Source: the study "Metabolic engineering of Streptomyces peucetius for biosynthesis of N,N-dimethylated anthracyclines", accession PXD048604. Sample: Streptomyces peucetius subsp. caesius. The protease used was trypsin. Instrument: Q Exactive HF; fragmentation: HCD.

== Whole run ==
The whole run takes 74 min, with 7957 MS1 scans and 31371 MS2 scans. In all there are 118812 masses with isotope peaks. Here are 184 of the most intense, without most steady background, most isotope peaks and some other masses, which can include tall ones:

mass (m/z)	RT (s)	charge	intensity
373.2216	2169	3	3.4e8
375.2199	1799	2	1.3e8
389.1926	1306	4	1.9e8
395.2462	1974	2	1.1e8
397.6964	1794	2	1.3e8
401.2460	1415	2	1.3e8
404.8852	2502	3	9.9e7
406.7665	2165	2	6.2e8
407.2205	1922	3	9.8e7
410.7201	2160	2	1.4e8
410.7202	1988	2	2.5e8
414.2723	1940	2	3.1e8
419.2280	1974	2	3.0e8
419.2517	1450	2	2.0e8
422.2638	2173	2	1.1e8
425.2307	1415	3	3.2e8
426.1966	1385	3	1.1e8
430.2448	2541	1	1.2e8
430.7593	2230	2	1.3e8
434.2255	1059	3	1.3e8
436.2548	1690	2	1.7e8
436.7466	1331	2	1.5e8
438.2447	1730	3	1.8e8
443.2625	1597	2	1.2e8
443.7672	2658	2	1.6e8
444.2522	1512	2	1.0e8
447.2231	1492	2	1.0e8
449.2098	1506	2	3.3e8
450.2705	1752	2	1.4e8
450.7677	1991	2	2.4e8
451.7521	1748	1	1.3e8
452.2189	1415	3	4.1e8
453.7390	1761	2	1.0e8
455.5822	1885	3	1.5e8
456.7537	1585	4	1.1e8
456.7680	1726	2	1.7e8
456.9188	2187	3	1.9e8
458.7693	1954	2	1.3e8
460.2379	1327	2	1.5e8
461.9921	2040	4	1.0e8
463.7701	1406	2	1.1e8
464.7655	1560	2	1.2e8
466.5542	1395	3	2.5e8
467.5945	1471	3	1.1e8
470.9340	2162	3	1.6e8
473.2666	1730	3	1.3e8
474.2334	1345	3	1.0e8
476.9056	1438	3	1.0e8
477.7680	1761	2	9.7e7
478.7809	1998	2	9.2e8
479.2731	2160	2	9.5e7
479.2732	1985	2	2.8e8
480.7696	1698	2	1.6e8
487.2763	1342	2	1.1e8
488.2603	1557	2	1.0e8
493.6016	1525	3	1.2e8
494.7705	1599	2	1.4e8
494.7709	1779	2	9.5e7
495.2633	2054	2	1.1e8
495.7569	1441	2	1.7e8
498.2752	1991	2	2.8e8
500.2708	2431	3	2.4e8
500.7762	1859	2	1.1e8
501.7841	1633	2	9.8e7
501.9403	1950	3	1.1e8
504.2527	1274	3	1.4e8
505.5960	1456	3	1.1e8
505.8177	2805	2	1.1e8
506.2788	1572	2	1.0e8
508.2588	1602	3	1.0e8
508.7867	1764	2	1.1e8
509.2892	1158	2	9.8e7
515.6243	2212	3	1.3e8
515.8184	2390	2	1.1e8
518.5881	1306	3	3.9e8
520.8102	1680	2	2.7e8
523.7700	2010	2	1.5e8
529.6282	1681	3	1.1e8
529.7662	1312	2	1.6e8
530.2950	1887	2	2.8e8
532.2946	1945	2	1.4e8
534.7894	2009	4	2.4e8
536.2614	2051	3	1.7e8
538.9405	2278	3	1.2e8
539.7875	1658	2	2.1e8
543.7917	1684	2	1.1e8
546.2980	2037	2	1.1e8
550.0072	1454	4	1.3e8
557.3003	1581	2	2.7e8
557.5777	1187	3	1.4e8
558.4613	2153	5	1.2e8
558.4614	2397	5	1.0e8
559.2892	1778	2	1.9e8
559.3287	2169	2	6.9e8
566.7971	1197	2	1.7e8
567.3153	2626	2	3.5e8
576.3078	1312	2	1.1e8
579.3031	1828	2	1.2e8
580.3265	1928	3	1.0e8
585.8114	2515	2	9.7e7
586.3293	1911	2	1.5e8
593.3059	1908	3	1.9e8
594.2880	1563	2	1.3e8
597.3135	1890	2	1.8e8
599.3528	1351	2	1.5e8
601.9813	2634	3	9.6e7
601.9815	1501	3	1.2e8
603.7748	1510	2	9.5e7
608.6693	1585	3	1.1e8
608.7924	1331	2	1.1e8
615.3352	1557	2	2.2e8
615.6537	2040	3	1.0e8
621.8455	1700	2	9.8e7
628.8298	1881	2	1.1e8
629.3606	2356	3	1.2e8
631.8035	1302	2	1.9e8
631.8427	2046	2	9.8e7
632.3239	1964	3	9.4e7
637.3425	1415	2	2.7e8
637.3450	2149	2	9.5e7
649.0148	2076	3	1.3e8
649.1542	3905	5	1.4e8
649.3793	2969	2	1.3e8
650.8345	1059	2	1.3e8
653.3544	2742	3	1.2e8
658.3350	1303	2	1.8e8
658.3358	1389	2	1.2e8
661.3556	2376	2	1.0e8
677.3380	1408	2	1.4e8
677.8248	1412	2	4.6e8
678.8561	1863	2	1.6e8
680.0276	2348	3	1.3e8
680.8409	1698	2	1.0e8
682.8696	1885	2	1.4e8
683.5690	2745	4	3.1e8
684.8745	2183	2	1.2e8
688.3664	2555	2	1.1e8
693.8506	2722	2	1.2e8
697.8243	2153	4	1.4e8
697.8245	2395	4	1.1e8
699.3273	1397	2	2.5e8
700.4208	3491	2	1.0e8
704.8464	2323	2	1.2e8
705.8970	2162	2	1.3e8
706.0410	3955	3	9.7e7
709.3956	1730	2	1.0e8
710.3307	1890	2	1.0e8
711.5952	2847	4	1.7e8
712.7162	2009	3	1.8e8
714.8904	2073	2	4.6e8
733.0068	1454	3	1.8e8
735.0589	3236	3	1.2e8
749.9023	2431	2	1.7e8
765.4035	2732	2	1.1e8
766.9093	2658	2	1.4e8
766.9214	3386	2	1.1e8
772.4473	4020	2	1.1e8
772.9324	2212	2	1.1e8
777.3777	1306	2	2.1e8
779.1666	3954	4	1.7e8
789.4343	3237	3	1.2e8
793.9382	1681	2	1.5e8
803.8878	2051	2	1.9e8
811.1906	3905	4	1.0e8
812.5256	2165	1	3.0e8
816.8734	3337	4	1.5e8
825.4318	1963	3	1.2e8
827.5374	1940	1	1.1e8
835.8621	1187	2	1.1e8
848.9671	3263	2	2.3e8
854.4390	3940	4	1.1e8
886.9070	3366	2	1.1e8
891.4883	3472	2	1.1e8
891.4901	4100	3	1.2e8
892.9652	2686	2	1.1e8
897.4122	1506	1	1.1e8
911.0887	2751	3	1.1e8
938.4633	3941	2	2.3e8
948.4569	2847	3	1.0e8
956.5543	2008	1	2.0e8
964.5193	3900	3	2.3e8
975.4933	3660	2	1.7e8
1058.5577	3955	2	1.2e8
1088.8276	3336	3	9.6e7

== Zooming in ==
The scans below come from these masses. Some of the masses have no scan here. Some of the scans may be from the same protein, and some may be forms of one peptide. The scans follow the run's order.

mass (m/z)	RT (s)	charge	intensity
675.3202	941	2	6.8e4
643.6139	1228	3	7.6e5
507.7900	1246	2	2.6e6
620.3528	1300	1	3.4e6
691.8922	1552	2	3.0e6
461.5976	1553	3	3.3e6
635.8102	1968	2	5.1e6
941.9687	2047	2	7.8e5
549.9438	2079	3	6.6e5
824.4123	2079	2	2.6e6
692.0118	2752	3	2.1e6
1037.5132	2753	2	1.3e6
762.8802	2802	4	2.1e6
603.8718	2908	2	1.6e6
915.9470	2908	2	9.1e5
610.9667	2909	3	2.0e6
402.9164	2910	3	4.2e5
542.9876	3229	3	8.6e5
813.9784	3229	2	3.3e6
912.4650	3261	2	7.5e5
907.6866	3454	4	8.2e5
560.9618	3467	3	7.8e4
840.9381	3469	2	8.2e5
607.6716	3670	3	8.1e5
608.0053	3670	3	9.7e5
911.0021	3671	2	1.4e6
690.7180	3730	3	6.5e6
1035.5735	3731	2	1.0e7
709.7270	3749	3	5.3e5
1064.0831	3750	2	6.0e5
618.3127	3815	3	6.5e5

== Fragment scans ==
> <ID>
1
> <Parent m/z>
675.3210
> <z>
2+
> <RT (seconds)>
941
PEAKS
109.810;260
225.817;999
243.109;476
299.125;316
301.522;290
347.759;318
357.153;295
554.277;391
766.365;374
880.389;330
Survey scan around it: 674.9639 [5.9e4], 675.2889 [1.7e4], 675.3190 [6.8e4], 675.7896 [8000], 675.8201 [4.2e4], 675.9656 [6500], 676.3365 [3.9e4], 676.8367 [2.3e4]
Peak assignments: y7 (880.39)
Suggested sequence: ALVDAFEQDEGR, probability 50%
From: methylmalonyl-CoA mutase (scpA, A0ABY6I019), if the peptide is right

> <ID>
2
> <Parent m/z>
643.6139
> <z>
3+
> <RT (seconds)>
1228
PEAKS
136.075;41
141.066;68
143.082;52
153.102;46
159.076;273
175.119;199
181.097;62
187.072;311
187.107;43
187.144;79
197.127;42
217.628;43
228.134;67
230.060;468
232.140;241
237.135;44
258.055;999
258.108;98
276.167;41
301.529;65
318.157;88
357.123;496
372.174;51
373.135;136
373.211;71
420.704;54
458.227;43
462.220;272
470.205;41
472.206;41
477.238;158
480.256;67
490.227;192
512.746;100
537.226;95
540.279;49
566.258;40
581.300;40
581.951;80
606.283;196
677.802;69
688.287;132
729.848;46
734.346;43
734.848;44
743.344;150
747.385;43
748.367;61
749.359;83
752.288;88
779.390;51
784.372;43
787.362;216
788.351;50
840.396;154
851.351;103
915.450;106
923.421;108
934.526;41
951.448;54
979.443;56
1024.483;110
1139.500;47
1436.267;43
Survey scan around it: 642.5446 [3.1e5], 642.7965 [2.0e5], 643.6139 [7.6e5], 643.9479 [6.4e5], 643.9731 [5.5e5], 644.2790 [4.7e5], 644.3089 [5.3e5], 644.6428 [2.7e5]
Peak assignments: no ion series assigned
Suggested sequence: unidentified
Some peaks fit a peptide that may have been co-isolated: DAADVKDVHKVM(+15.99)DEEGR (3+), giving y1 (175.12) | b2 (187.07) | y2 (232.14) | b3 (258.11) | b4 (373.14) | b5 (472.21) | y4 (490.23) | y6 (752.29) | y7 (851.35) | b9 (951.45)

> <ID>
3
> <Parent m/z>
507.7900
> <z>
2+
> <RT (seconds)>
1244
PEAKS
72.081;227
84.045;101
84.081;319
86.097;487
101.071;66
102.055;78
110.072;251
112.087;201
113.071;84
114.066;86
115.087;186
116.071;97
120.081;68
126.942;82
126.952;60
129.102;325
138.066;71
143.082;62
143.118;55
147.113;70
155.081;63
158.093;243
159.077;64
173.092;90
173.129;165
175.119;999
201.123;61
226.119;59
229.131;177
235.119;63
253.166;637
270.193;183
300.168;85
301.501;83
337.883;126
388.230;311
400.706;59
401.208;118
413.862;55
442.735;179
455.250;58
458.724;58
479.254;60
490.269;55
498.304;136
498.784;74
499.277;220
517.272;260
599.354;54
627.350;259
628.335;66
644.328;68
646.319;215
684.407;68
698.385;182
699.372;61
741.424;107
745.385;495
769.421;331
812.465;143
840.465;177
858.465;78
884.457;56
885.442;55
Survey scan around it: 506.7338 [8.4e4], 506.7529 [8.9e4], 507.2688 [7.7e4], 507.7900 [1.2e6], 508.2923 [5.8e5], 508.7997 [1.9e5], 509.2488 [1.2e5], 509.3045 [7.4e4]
Peak assignments: immonium V (72.08) | immonium E-H2O (84.05) | immonium L/I (86.10) | immonium E (102.06) | immonium R-NH3 (112.09) | internal AA-CO (115.09) | internal AA (143.08) | y1-NH3 (158.09) | y1 (175.12) | y2-NH3 (229.13) | b2-NH3 (253.17) | b2 (270.19) | y3-NH3 (300.17) | y4 (388.23) | y8-NH3++ (442.74) | b4 (498.30) | p-H2O++ (498.78) | p-NH3++ (499.28) | y5 (517.27) | a5 (599.35) | b5 (627.35) | y6 (646.32) | b6 (698.39) | a7 (741.42) | y7 (745.39) | b7 (769.42) | a8 (812.47) | b8 (840.47) | y8-NH3 (884.46)
Suggested sequence: LRVEEAAAR, probability 99%
From: methylmalonyl-CoA mutase (scpA, A0ABY6I019)

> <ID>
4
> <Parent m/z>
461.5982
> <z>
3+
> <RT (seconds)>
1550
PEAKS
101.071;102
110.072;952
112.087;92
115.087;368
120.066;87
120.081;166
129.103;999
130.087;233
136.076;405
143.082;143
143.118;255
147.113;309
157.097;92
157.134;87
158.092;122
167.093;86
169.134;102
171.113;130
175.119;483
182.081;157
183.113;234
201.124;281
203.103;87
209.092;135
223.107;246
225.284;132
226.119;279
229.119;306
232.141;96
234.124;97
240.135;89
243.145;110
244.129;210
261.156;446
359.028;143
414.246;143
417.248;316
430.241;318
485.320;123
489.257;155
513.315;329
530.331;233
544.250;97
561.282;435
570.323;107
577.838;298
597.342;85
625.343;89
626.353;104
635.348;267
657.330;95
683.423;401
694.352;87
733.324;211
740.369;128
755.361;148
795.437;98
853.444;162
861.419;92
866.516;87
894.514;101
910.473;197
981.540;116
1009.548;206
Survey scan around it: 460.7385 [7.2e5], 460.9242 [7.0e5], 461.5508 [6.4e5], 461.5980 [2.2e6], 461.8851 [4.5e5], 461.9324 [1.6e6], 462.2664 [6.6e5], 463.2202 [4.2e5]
Peak assignments: immonium Q (101.07) | immonium R-NH3 (112.09) | y1-H2O (129.10) | y1-NH3 (130.09) | y1 (147.11) | a2 (201.12) | b2 (229.12) | y2-H2O (243.15) | y2-NH3 (244.13) | y2 (261.16) | y4 (417.25) | y5 (530.33) | y11++ (577.84) | y12++ (635.35) | b6 (657.33)
Suggested sequence: IDSGRQPVIGVNK, probability 99%
From: methylmalonyl-CoA mutase (scpA, A0ABY6I019)

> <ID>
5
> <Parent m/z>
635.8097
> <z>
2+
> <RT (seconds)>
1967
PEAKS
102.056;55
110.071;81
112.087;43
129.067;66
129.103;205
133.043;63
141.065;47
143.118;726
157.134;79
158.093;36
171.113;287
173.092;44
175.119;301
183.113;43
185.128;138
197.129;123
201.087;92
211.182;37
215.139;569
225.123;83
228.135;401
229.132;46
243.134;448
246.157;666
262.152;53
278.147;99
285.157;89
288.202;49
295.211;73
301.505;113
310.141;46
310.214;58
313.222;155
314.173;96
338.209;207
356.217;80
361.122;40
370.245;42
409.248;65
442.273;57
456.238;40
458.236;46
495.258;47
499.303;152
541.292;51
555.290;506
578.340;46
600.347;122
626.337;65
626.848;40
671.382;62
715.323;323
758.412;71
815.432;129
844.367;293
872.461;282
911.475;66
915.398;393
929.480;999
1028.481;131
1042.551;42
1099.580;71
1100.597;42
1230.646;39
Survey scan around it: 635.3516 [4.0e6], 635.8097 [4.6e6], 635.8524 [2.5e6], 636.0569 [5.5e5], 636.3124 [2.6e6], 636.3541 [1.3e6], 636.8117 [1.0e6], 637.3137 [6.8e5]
Peak assignments: a1 (102.06) | immonium R-NH3 (112.09) | immonium C(cam) (133.04) | internal LA-CO (157.13) | y1-NH3 (158.09) | internal AE-CO (173.09) | y1 (175.12) | internal LA (185.13) | internal AE (201.09) | a2 (215.14) | b2-H2O (225.12) | y2-NH3 (229.13) | b2 (243.13) | y2 (246.16) | y5++ (278.15) | internal PPD (310.14) | internal LAE (314.17) | b3-H2O (338.21) | b3 (356.22) | b4-H2O (409.25) | y4 (458.24) | y5 (555.29) | y6 (715.32) | y7 (844.37) | y8 (915.40) | y9 (1028.48)
Suggested sequence: ELLAEC(+57.02)PPDAR, probability 99%
From: Precorrin-4 C(11)-methyltransferase (cobM, A0ABY6I4G3)
Another precursor seems to contribute: GIGIGGGSATGPVAR (2+), giving b2 (171.11) | b3 (228.14) | y6 (600.35) | y7 (671.38) | y8 (758.41) | y9 (815.43) | y10 (872.46) | y11 (929.48) | y13 (1099.58)

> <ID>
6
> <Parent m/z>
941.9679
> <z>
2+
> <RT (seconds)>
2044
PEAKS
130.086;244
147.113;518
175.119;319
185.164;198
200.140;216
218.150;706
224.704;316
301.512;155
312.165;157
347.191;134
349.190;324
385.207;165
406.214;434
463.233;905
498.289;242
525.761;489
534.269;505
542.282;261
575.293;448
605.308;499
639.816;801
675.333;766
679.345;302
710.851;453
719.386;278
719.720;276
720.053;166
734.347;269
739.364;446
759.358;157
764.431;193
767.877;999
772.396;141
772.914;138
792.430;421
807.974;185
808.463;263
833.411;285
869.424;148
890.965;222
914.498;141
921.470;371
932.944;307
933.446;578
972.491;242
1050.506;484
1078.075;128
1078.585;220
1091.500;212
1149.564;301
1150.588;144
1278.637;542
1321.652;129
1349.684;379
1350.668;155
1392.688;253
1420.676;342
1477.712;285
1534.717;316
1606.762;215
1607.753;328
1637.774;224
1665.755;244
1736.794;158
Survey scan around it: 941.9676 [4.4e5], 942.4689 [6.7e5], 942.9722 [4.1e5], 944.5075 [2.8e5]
Peak assignments: y1-NH3 (130.09) | y1 (147.11) | y2-H2O (200.14) | y2 (218.15) | y3 (349.19) | y4 (406.21) | y5 (463.23) | b8++ (525.76) | y6 (534.27) | b4 (542.28) | b9++ (575.29) | y7 (605.31) | b10++ (639.82) | b11++ (675.33) | b5 (679.35) | b12++ (710.85) | y8 (734.35) | b13++ (739.36) | b14-NH3++ (759.36) | a6 (764.43) | b14++ (767.88) | b6 (792.43) | y9 (833.41) | b7 (921.47) | p-H2O++ (932.94) | p-NH3++ (933.45) | b8 (1050.51) | y11 (1091.50) | b9 (1149.56) | b10 (1278.64) | b11 (1349.68) | b12 (1420.68) | b13 (1477.71) | b14 (1534.72) | y15-H2O (1637.77) | b15 (1665.76) | b16 (1736.79)
Suggested sequence: RAWQHIEEVEAAGGMAK, probability 99%
From: methylmalonyl-CoA mutase (scpA, A0ABY6I019)

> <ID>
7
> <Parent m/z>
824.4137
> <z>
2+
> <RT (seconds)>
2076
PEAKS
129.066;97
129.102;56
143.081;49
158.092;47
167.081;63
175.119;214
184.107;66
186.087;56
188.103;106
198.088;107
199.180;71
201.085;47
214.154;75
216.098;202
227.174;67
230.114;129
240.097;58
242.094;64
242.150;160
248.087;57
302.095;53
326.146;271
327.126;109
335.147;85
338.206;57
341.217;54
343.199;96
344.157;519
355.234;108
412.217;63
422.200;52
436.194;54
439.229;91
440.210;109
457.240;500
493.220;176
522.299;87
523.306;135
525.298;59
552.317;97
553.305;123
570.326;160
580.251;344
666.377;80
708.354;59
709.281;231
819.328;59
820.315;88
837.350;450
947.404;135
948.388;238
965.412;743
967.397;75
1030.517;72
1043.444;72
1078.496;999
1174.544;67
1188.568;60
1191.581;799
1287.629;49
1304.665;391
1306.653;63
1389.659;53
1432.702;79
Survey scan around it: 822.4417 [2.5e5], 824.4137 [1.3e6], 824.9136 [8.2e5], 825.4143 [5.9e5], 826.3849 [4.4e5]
Peak assignments: y1-NH3 (158.09) | y1 (175.12) | a2 (188.10) | b2-H2O (198.09) | internal LL-CO (199.18) | internal QL-CO (214.15) | b2 (216.10) | internal LL (227.17) | internal TQ (230.11) | internal QL (242.15) | b3-H2O (326.15) | b3-NH3 (327.13) | y2 (335.15) | internal TQL (343.20) | b3 (344.16) | internal QLL (355.23) | y3 (436.19) | b4-H2O (439.23) | b4-NH3 (440.21) | b4 (457.24) | y4 (493.22) | b5-H2O (552.32) | b5-NH3 (553.31) | b5 (570.33) | y5 (580.25) | b6-NH3 (666.38) | y12-NH3++ (708.35) | y7 (837.35) | y8-H2O (947.40) | y8-NH3 (948.39) | y8 (965.41) | y9 (1078.50) | y10-NH3 (1174.54) | y10 (1191.58) | y11-NH3 (1287.63) | y11 (1304.67)
Suggested sequence: NTQLLLQQESGTC(+57.02)R, probability 99%
From: methylmalonyl-CoA mutase (scpA, A0ABY6I019)

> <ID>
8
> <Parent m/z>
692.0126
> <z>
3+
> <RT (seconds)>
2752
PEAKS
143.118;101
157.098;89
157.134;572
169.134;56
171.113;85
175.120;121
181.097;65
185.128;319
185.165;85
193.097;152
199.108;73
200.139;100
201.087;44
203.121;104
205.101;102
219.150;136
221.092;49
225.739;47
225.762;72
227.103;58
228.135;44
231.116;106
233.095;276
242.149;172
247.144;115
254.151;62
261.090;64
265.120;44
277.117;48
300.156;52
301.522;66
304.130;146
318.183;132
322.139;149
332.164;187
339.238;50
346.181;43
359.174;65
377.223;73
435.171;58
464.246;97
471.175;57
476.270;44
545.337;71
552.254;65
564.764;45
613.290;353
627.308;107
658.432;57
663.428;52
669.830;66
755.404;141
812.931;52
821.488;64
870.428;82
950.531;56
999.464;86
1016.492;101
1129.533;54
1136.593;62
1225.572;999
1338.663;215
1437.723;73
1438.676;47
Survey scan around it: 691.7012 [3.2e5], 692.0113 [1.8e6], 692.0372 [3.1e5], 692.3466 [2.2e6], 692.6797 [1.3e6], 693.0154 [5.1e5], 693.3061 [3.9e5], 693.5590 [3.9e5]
Peak assignments: internal LG-CO (143.12) | a2 (157.13) | internal LG (171.11) | y1 (175.12) | b2 (185.13) | internal GY-CO (193.10) | internal PE-CO (199.11) | internal MV-CO (203.12) | internal TM-CO (205.10) | internal GY (221.09) | internal PE (227.10) | internal MV (231.12) | internal TM (233.10) | b3 (242.15) | internal YT (265.12) | internal GYT-H2O (304.13) | internal GYT (322.14) | internal TMV (332.16) | y4 (464.25) | internal PEED (471.18) | y9++ (564.76) | y10++ (613.29) | y5 (627.31) | y11++ (669.83) | y6 (755.40) | y7 (870.43) | y8 (999.46) | y10 (1225.57) | y11 (1338.66) | y12 (1437.72)
Suggested sequence: ALGYTMVLPEEDKYSTTR, probability 99%

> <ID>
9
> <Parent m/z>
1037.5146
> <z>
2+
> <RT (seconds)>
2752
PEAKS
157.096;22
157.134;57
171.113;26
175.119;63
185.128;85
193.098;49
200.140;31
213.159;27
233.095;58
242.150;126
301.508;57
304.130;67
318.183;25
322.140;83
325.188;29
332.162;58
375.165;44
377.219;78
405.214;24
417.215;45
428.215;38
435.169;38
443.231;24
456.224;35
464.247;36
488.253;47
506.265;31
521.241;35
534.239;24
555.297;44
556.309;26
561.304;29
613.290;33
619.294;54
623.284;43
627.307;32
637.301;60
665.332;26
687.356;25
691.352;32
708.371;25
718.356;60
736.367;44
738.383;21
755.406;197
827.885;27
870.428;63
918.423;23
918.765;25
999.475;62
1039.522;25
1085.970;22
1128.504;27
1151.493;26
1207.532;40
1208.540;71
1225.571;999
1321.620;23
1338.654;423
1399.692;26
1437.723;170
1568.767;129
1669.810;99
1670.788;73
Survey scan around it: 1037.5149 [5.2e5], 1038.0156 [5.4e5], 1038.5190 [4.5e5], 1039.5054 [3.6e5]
The same neutral mass as scan 8, at another charge and at about the same time. Shared peaks include scan 8's y5, y6, y7, y8, y10, y10++, y11 and y12.
Peak assignments: a2 (157.13) | internal LG (171.11) | y1 (175.12) | b2 (185.13) | internal VL (213.16) | internal TM (233.10) | b3 (242.15) | internal GYT-H2O (304.13) | internal GYT (322.14) | internal TMV (332.16) | a4 (377.22) | b4 (405.21) | y4 (464.25) | b5-H2O (488.25) | b5 (506.27) | y10++ (613.29) | b6-H2O (619.29) | y5 (627.31) | b6 (637.30) | a7 (708.37) | b7-H2O (718.36) | b7 (736.37) | y6-NH3 (738.38) | y6 (755.41) | y7 (870.43) | y8 (999.48) | y10-NH3 (1208.54) | y10 (1225.57) | y11-NH3 (1321.62) | y11 (1338.65) | y12 (1437.72) | y13 (1568.77) | y14 (1669.81)
Suggested sequence: ALGYTMVLPEEDKYSTTR, probability 99%

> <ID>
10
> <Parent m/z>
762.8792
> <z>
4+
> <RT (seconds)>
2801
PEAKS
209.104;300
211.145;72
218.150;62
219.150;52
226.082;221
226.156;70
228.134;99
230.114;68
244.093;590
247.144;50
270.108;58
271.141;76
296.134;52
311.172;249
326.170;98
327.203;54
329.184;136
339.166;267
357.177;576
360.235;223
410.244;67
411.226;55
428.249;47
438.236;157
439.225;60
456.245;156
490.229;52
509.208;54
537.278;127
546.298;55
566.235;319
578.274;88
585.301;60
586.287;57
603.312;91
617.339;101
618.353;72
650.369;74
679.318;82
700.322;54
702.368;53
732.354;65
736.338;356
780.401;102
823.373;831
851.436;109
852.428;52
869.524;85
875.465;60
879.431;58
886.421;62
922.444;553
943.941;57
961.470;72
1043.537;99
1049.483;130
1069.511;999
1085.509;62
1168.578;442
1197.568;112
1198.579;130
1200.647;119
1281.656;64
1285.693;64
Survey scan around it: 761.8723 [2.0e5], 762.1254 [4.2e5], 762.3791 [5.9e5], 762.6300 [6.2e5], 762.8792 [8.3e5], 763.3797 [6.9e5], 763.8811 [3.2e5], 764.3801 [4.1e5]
Peak assignments: b2 (209.10) | b3 (296.13) | y3 (360.24) | b6 (537.28) | y5 (546.30) | y6 (617.34) | b7 (650.37) | b21+++ (732.35) | y7 (780.40) | y8 (851.44) | y19++ (1049.48) | y12 (1197.57) | y12 iso1 (1198.58)
Suggested sequence: AHSAAVLNLAPDHLDWHGSMAAYAADKGR selected as M+3, probability 90%

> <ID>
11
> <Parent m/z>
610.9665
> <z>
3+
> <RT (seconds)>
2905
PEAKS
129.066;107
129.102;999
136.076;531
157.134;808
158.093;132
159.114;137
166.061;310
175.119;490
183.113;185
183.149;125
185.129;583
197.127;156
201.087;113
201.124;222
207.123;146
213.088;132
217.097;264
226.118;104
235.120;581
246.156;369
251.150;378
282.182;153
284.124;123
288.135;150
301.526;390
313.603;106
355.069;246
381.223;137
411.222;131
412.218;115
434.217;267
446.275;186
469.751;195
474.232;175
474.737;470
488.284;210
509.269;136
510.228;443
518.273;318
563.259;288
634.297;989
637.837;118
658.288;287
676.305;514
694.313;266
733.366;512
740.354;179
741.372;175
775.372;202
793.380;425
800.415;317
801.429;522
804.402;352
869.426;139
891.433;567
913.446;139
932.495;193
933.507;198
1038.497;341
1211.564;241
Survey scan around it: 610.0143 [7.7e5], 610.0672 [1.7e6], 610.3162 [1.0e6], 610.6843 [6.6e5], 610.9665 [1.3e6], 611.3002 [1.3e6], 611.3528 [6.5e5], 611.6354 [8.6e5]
Peak assignments: y1-NH3 (158.09) | y1 (175.12) | b2 (251.15) | y3 (434.22) | b5 (510.23) | y4 (563.26) | y5 (634.30) | b7-H2O (676.31) | b7 (694.31) | y6 (733.37) | b8-H2O (775.37) | b8 (793.38) | y7 (804.40) | y8 (891.43) | y9 (1038.50)
Suggested sequence: LHSGDPSVFSAVAEQMR, probability 99%
From: Precorrin-4 C(11)-methyltransferase (cobM, A0ABY6I4G3)

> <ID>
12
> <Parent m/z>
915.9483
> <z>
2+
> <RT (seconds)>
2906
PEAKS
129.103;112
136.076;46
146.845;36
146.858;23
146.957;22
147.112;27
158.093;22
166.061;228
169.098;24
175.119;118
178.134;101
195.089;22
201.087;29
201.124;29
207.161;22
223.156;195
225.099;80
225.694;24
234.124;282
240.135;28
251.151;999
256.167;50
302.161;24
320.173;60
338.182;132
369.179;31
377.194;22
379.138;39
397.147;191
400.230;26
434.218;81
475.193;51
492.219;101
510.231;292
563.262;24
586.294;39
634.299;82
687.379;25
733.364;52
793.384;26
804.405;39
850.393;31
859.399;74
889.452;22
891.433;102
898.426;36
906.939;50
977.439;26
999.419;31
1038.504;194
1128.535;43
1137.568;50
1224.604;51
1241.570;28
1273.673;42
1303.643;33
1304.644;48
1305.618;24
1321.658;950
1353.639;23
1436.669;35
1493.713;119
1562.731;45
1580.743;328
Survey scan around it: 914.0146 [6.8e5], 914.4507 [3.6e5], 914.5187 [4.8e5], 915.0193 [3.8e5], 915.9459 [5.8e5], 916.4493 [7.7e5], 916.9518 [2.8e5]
Same neutral mass as scan 11, in a different charge state and at about the same time. Recurring here: that scan's y1, y3, y4, y5, y6, y7, y8 and y9.
Peak assignments: y1-NH3 (158.09) | y1 (175.12) | internal AE (201.09) | a2 (223.16) | internal HS (225.10) | b2 (251.15) | b3-H2O (320.17) | b3 (338.18) | b4-H2O (377.19) | internal HSGD (397.15) | y3 (434.22) | b5-H2O (492.22) | b5 (510.23) | y4 (563.26) | y5 (634.30) | y6 (733.36) | b8 (793.38) | y7 (804.41) | y16-H2O++ (850.39) | y16++ (859.40) | y8 (891.43) | p-H2O++ (906.94) | y9 (1038.50) | y10 (1137.57) | y11 (1224.60) | y12-H2O (1303.64) | y12-H2O iso1 (1304.64) | y12 (1321.66) | y14 (1493.71) | y15-H2O (1562.73) | y15 (1580.74)
Suggested sequence: LHSGDPSVFSAVAEQMR, probability 99%
From: Precorrin-4 C(11)-methyltransferase (cobM, A0ABY6I4G3)

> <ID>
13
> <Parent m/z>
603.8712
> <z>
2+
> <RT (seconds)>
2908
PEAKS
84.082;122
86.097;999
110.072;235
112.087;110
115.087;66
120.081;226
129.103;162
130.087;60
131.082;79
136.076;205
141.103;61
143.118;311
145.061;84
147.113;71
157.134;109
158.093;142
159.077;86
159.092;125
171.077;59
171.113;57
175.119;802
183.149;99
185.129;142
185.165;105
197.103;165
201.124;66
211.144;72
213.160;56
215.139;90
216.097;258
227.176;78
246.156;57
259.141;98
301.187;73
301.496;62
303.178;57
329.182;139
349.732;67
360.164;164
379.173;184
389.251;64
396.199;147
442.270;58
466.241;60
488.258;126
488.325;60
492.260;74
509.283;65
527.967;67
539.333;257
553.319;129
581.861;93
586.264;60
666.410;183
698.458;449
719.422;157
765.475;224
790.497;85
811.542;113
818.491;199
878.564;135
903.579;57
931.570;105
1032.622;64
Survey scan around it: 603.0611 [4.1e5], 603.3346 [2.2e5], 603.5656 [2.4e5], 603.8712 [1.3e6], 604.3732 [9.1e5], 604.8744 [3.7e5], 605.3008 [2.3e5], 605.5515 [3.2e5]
Peak assignments: immonium L/I (86.10) | immonium H (110.07) | immonium R-NH3 (112.09) | b2 (145.06) | y1-NH3 (158.09) | y1 (175.12) | b3 (216.10) | y2 (246.16) | a4 (301.19) | y3 (303.18) | b4 (329.18) | b5 (442.27) | y5 (553.32) | y6 (666.41) | y7 (765.48) | y8 (878.56) | b11 (1032.62)
Suggested sequence: SGALLVLHLGAR, probability 99%
From: Precorrin-4 C(11)-methyltransferase (cobM, A0ABY6I4G3)

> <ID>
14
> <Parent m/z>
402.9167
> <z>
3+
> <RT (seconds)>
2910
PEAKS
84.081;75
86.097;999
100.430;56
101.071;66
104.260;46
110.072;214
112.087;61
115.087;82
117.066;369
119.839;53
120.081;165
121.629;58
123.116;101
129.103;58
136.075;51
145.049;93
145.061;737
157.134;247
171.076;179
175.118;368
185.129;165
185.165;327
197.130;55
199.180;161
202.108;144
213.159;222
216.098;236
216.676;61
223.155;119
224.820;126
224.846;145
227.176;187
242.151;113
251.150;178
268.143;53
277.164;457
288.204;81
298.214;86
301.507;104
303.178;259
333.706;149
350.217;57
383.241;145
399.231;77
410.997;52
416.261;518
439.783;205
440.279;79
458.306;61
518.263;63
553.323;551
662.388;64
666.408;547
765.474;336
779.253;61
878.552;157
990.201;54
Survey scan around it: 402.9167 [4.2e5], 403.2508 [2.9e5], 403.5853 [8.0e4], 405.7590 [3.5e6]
Same neutral mass as scan 13, at another charge and at about the same time. Recurring here: that scan's b2, b3, y1, y3, y5, y6, y7 and y8.
Peak assignments: immonium L/I (86.10) | immonium H (110.07) | immonium R-NH3 (112.09) | a2 (117.07) | b2 (145.06) | internal AL-CO (157.13) | y1 (175.12) | internal AL (185.13) | internal LV-CO (185.17) | internal LL-CO (199.18) | internal LV (213.16) | b3 (216.10) | internal LH-CO (223.16) | internal LL (227.18) | internal GAL (242.15) | internal LH (251.15) | y5++ (277.16) | internal ALL (298.21) | y3 (303.18) | y6++ (333.71) | internal VLH (350.22) | y7++ (383.24) | y4-NH3 (399.23) | y4 (416.26) | y8++ (439.78) | y5 (553.32) | y6 (666.41) | y7 (765.47) | y8 (878.55)
Suggested sequence: SGALLVLHLGAR, probability 99%
From: Precorrin-4 C(11)-methyltransferase (cobM, A0ABY6I4G3)

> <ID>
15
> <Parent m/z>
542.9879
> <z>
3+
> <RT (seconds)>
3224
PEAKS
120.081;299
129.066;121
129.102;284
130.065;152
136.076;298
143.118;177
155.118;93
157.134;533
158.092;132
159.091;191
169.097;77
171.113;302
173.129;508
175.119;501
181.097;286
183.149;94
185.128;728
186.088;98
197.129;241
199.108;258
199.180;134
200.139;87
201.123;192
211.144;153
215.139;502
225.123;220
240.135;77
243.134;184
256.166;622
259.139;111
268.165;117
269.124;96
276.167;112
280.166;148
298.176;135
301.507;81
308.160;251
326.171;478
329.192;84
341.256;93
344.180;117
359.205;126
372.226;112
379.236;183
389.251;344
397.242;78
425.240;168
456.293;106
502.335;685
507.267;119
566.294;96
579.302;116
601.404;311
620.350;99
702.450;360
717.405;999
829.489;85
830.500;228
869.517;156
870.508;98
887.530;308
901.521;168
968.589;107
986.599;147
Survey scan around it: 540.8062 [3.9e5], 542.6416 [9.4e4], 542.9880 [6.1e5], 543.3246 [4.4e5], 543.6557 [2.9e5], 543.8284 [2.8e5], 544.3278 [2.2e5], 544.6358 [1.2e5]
Peak assignments: y1-NH3 (158.09) | y1 (175.12) | a2 (215.14) | b2-H2O (225.12) | b2 (243.13) | y2-NH3 (259.14) | y2 (276.17) | internal TVP-H2O (280.17) | internal TVP (298.18) | b3-H2O (326.17) | b3 (344.18) | y3-NH3 (372.23) | y3 (389.25) | internal VPTV (397.24) | b4-H2O (425.24) | y4 (502.34) | y5 (601.40) | y6 (702.45) | y7 (830.50) | y8-H2O (869.52) | y8-NH3 (870.51) | y8 (887.53) | y9-H2O (968.59) | y9 (986.60)
Suggested sequence: ELTVPTVGQTVILTR, probability 99%
From: Precorrin-4 C(11)-methyltransferase (cobM, A0ABY6I4G3)
Another precursor seems to contribute: LAALPLGFAGR (2+), giving b2 (185.13) | b3 (256.17) | y5 (507.27) | y6 (620.35) | y7 (717.41) | y9 (901.52)

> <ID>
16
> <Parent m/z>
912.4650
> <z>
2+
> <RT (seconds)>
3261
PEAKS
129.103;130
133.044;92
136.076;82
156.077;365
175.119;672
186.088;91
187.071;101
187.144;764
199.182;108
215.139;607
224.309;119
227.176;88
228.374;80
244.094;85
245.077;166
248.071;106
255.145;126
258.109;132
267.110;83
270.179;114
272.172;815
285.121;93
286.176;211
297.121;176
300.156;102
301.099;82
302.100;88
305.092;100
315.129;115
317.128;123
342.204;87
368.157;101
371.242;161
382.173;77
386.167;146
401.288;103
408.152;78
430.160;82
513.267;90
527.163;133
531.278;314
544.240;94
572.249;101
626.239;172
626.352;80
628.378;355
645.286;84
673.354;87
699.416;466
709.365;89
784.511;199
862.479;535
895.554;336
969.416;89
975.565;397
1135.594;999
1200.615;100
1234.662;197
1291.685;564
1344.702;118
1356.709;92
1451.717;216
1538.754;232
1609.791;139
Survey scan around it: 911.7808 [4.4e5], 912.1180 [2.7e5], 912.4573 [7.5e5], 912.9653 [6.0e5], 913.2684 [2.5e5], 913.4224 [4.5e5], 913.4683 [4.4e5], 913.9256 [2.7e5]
Peak assignments: immonium C(cam) (133.04) | immonium Y (136.08) | y1 (175.12) | a2 (187.14) | b2 (215.14) | internal SC(+57.02) (248.07) | y2-NH3 (255.15) | y2 (272.17) | b3 (286.18) | internal SC(+57.02)G (305.09) | internal C(+57.02)GV (317.13) | y3 (371.24) | b6-H2O (572.25) | y6 (628.38) | y7 (699.42) | y8 (862.48) | y9 (975.57) | y10 (1135.59) | y11 (1234.66) | y12 (1291.69) | y13 (1451.72) | y14 (1538.75) | y15 (1609.79)
Suggested sequence: TLASC(+57.02)GVC(+57.02)LYAGSLVPR, probability 99%
From: Precorrin-4 C(11)-methyltransferase (cobM, A0ABY6I4G3)

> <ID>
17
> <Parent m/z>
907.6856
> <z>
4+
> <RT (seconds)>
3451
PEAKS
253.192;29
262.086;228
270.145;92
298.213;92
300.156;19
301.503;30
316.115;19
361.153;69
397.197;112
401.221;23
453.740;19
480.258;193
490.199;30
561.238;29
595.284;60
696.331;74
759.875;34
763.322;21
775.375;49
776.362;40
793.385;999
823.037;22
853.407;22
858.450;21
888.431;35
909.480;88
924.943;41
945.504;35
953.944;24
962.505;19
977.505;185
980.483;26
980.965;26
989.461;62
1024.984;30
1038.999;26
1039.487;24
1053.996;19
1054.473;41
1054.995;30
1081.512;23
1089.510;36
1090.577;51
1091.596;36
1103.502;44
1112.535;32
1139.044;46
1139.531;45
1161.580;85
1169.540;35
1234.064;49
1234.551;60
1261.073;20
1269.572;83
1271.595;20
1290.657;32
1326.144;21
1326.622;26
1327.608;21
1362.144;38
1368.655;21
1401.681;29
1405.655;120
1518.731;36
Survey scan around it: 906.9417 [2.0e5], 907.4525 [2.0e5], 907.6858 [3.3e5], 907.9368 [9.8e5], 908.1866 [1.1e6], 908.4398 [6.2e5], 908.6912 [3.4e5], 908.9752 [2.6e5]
Peak assignments: b2 (262.09) | internal LAL (298.21) | internal VEA (300.16) | internal DEA (316.12) | b3 (361.15) | y7++ (397.20) | y8++ (453.74) | y4 (480.26) | b4 (490.20) | b5 (561.24) | y5 (595.28) | y6 (696.33) | b7 (763.32) | y7-H2O (775.38) | y7-NH3 (776.36) | y7 (793.39) | b23+++ (823.04) | b18-H2O++ (953.94) | y9 (977.51) | y10 (1090.58) | b21-NH3++ (1103.50) | b22++ (1169.54) | b23++ (1234.06) | b24-NH3++ (1261.07) | b24++ (1269.57) | y12 (1290.66)
Suggested sequence: TC(+57.02)VEAMAATQGHTQSLHTNALDEALALPTDFSAR, probability 90%
From: methylmalonyl-CoA mutase (scpA, A0ABY6I019)

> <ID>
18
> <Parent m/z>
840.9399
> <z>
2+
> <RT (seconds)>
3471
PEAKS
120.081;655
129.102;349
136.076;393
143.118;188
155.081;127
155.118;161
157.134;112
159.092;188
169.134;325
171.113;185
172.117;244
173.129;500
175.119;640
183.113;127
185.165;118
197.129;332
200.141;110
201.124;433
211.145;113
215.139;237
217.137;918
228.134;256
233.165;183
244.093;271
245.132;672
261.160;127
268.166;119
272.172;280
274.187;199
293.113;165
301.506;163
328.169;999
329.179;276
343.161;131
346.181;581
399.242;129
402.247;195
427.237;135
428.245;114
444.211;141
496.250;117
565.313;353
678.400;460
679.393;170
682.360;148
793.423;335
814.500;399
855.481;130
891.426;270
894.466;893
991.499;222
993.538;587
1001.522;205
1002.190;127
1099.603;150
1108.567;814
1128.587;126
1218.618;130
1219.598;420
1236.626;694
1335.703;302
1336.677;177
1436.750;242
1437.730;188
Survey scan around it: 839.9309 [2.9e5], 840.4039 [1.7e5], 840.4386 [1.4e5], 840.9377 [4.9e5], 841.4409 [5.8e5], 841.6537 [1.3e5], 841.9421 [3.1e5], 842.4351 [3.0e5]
Peak assignments: immonium Y (136.08) | internal TV-CO (173.13) | y1 (175.12) | internal TV-H2O (183.11) | internal LT-H2O (197.13) | internal VQ-CO (200.14) | internal TV (201.12) | internal LT (215.14) | a2 (217.14) | internal VQ (228.13) | internal QD (244.09) | b2 (245.13) | y2 (274.19) | b3-H2O (328.17) | internal VQD (343.16) | b3 (346.18) | y3 (402.25) | b4-H2O (427.24) | internal TVQD (444.21) | y4 (565.31) | y5 (678.40) | y6 (793.42) | y7 (894.47) | y8 (993.54) | y9 (1108.57) | y10-H2O (1218.62) | y10-NH3 (1219.60) | y10 (1236.63) | y11 (1335.70) | y12 (1436.75)
Suggested sequence: MLTVQDVTDIYQVR, probability 99%

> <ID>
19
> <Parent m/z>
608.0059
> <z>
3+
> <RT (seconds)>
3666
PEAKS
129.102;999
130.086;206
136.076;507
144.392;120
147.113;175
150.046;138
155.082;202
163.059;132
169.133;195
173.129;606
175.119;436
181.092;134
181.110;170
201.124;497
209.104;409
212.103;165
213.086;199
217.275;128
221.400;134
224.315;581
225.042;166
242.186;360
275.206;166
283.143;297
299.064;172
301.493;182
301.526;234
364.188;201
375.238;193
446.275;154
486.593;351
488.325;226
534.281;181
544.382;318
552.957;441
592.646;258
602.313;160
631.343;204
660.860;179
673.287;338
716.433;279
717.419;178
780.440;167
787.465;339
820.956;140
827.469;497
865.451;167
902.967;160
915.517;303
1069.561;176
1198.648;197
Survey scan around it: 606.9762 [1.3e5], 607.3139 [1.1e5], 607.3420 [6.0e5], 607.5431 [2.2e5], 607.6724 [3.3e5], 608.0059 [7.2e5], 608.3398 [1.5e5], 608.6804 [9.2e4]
Peak assignments: immonium Y (136.08) | a2 (173.13) | y1 (175.12) | b2 (201.12) | internal GPG (212.10) | internal GAGP (283.14) | b3 (364.19) | y3 (375.24) | y4 (488.33) | y6 (716.43) | y7 (787.47) | y9 (915.52)
Suggested sequence: TVYFIGAGPGAADLITVR selected as M+1, probability 90%
From: Precorrin-4 C(11)-methyltransferase (cobM, A0ABY6I4G3)

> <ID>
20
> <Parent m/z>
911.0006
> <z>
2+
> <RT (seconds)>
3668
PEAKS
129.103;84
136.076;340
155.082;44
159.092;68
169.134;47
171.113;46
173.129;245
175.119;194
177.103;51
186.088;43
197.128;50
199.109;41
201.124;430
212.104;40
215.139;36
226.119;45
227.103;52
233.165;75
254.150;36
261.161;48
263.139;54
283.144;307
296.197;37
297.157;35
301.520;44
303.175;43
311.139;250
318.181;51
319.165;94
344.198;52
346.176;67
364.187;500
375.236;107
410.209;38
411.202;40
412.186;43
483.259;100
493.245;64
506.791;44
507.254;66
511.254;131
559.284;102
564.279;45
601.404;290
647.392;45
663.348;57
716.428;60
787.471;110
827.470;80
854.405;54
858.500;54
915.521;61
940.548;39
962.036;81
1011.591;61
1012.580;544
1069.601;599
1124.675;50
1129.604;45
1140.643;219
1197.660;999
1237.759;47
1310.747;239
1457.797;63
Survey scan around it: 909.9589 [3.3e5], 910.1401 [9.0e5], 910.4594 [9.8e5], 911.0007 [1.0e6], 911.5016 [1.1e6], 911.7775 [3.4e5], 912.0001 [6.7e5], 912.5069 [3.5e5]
Peak assignments: immonium Y (136.08) | internal GP (155.08) | internal IG (171.11) | a2 (173.13) | y1 (175.12) | internal GAG (186.09) | internal IT-H2O (197.13) | b2 (201.12) | internal GPG (212.10) | internal IT (215.14) | internal AGP (226.12) | internal FI-CO (233.17) | internal FI (261.16) | internal VY (263.14) | internal YF-CO (283.14) | internal PGAA (297.16) | internal YF (311.14) | internal FIG (318.18) | b3-H2O (346.18) | b3 (364.19) | y3 (375.24) | internal VYF (410.21) | internal PGAAD (412.19) | a4 (483.26) | b4-H2O (493.25) | y10++ (506.79) | b4 (511.25) | y5 (601.40) | b6-H2O (663.35) | y6 (716.43) | y7 (787.47) | y8 (858.50) | y9 (915.52) | y10 (1012.58) | y11 (1069.60) | y12 (1140.64) | y13 (1197.66) | y14 (1310.75) | y15 (1457.80)
Suggested sequence: TVYFIGAGPGAADLITVR, probability 99%
From: Precorrin-4 C(11)-methyltransferase (cobM, A0ABY6I4G3)

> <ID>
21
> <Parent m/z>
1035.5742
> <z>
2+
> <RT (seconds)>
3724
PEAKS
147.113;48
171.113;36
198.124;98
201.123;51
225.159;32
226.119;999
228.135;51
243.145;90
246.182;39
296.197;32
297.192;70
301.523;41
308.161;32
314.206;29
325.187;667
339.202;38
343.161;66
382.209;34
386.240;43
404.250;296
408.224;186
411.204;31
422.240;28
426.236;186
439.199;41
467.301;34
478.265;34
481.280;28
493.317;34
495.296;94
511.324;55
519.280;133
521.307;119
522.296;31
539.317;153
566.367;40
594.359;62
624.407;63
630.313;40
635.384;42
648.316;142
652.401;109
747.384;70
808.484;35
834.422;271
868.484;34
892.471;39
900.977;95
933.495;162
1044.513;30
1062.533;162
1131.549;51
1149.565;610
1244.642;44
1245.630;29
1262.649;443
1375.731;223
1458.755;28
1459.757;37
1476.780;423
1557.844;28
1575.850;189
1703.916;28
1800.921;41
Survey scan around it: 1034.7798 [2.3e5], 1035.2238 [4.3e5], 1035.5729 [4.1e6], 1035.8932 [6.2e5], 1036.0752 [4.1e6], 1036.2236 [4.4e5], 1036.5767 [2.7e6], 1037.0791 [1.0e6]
Peak assignments: y1 (147.11) | b2 (171.11) | internal PQ-CO (198.12) | internal VT (201.12) | internal PQ (226.12) | internal QV (228.14) | y2 (246.18) | internal VTL-H2O (296.20) | internal VTL (314.21) | internal VPQ (325.19) | internal GVPQ (382.21) | y4-H2O (386.24) | y4 (404.25) | internal PQVT (426.24) | a5 (467.30) | b5-NH3 (478.27) | b5 (495.30) | y5 (519.28) | internal PQVTL (539.32) | a6 (566.37) | b6 (594.36) | y6-H2O (630.31) | y6 (648.32) | internal PQVTLL (652.40) | y7 (747.38) | y8 (834.42) | y17-NH3++ (892.47) | y17++ (900.98) | y9 (933.50) | y10-H2O (1044.51) | y10 (1062.53) | y11-H2O (1131.55) | y11 (1149.57) | y12-H2O (1244.64) | y12-NH3 (1245.63) | y12 (1262.65) | y13 (1375.73) | y14-NH3 (1459.76) | y14 (1476.78) | y15-H2O (1557.84) | y15 (1575.85) | y16 (1703.92)
Suggested sequence: LGVPQVTLLSEVSVEDGTVK, probability 99%

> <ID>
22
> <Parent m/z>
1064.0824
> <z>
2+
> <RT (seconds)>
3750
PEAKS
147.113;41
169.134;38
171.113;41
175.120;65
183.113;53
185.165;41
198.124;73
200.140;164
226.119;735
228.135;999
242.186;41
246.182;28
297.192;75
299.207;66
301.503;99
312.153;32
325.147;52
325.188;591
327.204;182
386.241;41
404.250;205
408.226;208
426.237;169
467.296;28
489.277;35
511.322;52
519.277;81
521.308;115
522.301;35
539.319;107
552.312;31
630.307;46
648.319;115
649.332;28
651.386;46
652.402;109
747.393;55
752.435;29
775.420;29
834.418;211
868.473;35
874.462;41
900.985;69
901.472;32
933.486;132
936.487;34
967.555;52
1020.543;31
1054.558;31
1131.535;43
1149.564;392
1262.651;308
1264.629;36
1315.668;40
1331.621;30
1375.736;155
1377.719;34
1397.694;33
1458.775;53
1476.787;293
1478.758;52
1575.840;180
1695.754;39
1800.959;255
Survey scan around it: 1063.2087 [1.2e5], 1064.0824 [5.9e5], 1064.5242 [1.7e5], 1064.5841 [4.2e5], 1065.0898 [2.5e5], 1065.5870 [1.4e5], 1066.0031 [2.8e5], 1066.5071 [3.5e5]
Against scan 21, this peptide measures about 57.02 Da heavier. Shared peaks include that scan's y8, y9, y11, y12, y13, y14, y15 and y17++. Moved by the same mass: that scan's b2 to 228.14, b5 to 552.31, b6 to 651.39.
Peak assignments: y1 (147.11) | b1 (171.11) | internal PQ-CO (198.12) | a2 (200.14) | internal PQ (226.12) | b2 (228.14) | y2 (246.18) | a3 (299.21) | internal VPQ (325.19) | b3 (327.20) | y4-H2O (386.24) | y4 (404.25) | internal PQVT (426.24) | y5 (519.28) | internal PQVTL (539.32) | b5 (552.31) | y6-H2O (630.31) | y6 (648.32) | b6 (651.39) | internal PQVTLL (652.40) | y7 (747.39) | b7 (752.44) | y8 (834.42) | y17++ (900.99) | y9 (933.49) | y11 (1149.56) | y12 (1262.65) | y13 (1375.74) | y14-H2O (1458.78) | y14 (1476.79) | y15 (1575.84) | y17 (1800.96)
Suggested sequence: (+57.02)-LGVPQVTLLSEVSVEDGTVK, probability 85%

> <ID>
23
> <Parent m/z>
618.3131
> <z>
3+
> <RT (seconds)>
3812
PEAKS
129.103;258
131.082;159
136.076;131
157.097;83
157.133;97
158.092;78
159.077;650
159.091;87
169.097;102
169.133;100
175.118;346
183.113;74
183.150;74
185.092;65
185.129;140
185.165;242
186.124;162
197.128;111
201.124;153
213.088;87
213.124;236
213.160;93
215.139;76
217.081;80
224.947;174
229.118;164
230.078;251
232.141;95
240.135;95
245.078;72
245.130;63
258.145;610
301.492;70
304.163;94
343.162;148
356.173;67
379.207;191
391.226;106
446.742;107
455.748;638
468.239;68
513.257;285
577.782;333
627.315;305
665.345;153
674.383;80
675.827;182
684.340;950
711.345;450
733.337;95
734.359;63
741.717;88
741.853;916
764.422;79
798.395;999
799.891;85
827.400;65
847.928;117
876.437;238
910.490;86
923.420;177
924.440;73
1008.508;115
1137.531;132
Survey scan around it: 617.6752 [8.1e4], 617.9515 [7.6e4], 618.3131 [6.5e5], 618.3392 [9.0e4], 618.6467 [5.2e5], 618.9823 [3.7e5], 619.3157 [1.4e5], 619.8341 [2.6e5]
Peak assignments: internal GV-CO (129.10) | a2 (131.08) | internal GV (157.10) | y1-NH3 (158.09) | b2 (159.08) | y1 (175.12) | internal VL-CO (185.17) | internal LD-CO (201.12) | internal VL (213.16) | internal ED-CO (217.08) | internal LD (229.12) | internal DN (230.08) | y2 (232.14) | b3-H2O (240.14) | internal ED (245.08) | b3 (258.15) | internal LDN (343.16) | y3 (379.21) | y6++ (391.23) | y7-H2O++ (446.74) | y7++ (455.75) | b5-H2O (468.24) | y8++ (513.26) | y9++ (577.78) | y10++ (627.32) | y5-NH3 (665.35) | y11-NH3++ (675.83) | y11++ (684.34) | y12-NH3++ (733.34) | y12++ (741.85) | y6-NH3 (764.42) | y13++ (798.40) | y14++ (847.93) | y15++ (876.44) | y7 (910.49) | y9-NH3 (1137.53)
Suggested sequence: TGVLDNVEDEVFRFGR, probability 99%

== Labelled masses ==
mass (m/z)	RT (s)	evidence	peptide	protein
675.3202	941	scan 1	ALVDAFEQDEGR (uncertain)	scpA, if the peptide is right
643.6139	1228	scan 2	unlabelled	-
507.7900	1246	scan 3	LRVEEAAAR	scpA
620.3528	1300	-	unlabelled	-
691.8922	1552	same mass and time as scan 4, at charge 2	IDSGRQPVIGVNK	scpA
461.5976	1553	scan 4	IDSGRQPVIGVNK	scpA
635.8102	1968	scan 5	ELLAEC(+57.02)PPDAR	cobM
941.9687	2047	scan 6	RAWQHIEEVEAAGGMAK	scpA
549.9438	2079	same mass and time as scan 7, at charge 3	NTQLLLQQESGTC(+57.02)R	scpA
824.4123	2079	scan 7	NTQLLLQQESGTC(+57.02)R	scpA
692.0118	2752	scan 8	ALGYTMVLPEEDKYSTTR	-
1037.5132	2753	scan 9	ALGYTMVLPEEDKYSTTR	-
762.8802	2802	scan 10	AHSAAVLNLAPDHLDWHGSMAAYAADKGR selected as M+3	-
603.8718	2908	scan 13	SGALLVLHLGAR	cobM
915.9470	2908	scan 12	LHSGDPSVFSAVAEQMR	cobM
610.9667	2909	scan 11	LHSGDPSVFSAVAEQMR	cobM
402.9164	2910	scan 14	SGALLVLHLGAR	cobM
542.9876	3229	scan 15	ELTVPTVGQTVILTR	cobM
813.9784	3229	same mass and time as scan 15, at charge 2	ELTVPTVGQTVILTR	cobM
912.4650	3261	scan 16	TLASC(+57.02)GVC(+57.02)LYAGSLVPR	cobM
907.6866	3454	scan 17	TC(+57.02)VEAMAATQGHTQSLHTNALDEALALPTDFSAR	scpA
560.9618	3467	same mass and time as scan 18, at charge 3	MLTVQDVTDIYQVR	-
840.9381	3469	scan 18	MLTVQDVTDIYQVR	-
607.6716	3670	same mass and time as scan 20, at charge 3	TVYFIGAGPGAADLITVR	cobM
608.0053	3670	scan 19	TVYFIGAGPGAADLITVR selected as M+1	cobM
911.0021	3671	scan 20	TVYFIGAGPGAADLITVR	cobM
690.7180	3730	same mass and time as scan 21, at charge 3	LGVPQVTLLSEVSVEDGTVK	-
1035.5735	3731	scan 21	LGVPQVTLLSEVSVEDGTVK	-
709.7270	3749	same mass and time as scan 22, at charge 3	(+57.02)-LGVPQVTLLSEVSVEDGTVK	-
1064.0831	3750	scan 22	(+57.02)-LGVPQVTLLSEVSVEDGTVK	-
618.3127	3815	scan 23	TGVLDNVEDEVFRFGR	-

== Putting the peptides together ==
- Scans 3, 4, 6, 7 and 17: 5 peptides of methylmalonyl-CoA mutase (scpA, A0ABY6I019). These scans cover residues 351-384, 388-401, 422-438, 447-455 and 460-472 of its 735 residues. Scan 1 may belong here too.
- Scans 5, 11, 12, 13, 14, 15, 16, 19 and 20: 6 peptides of Precorrin-4 C(11)-methyltransferase (cobM, A0ABY6I4G3). These scans cover residues 2-19, 23-50, 79-95, 123-137 and 157-168 of its 250 residues.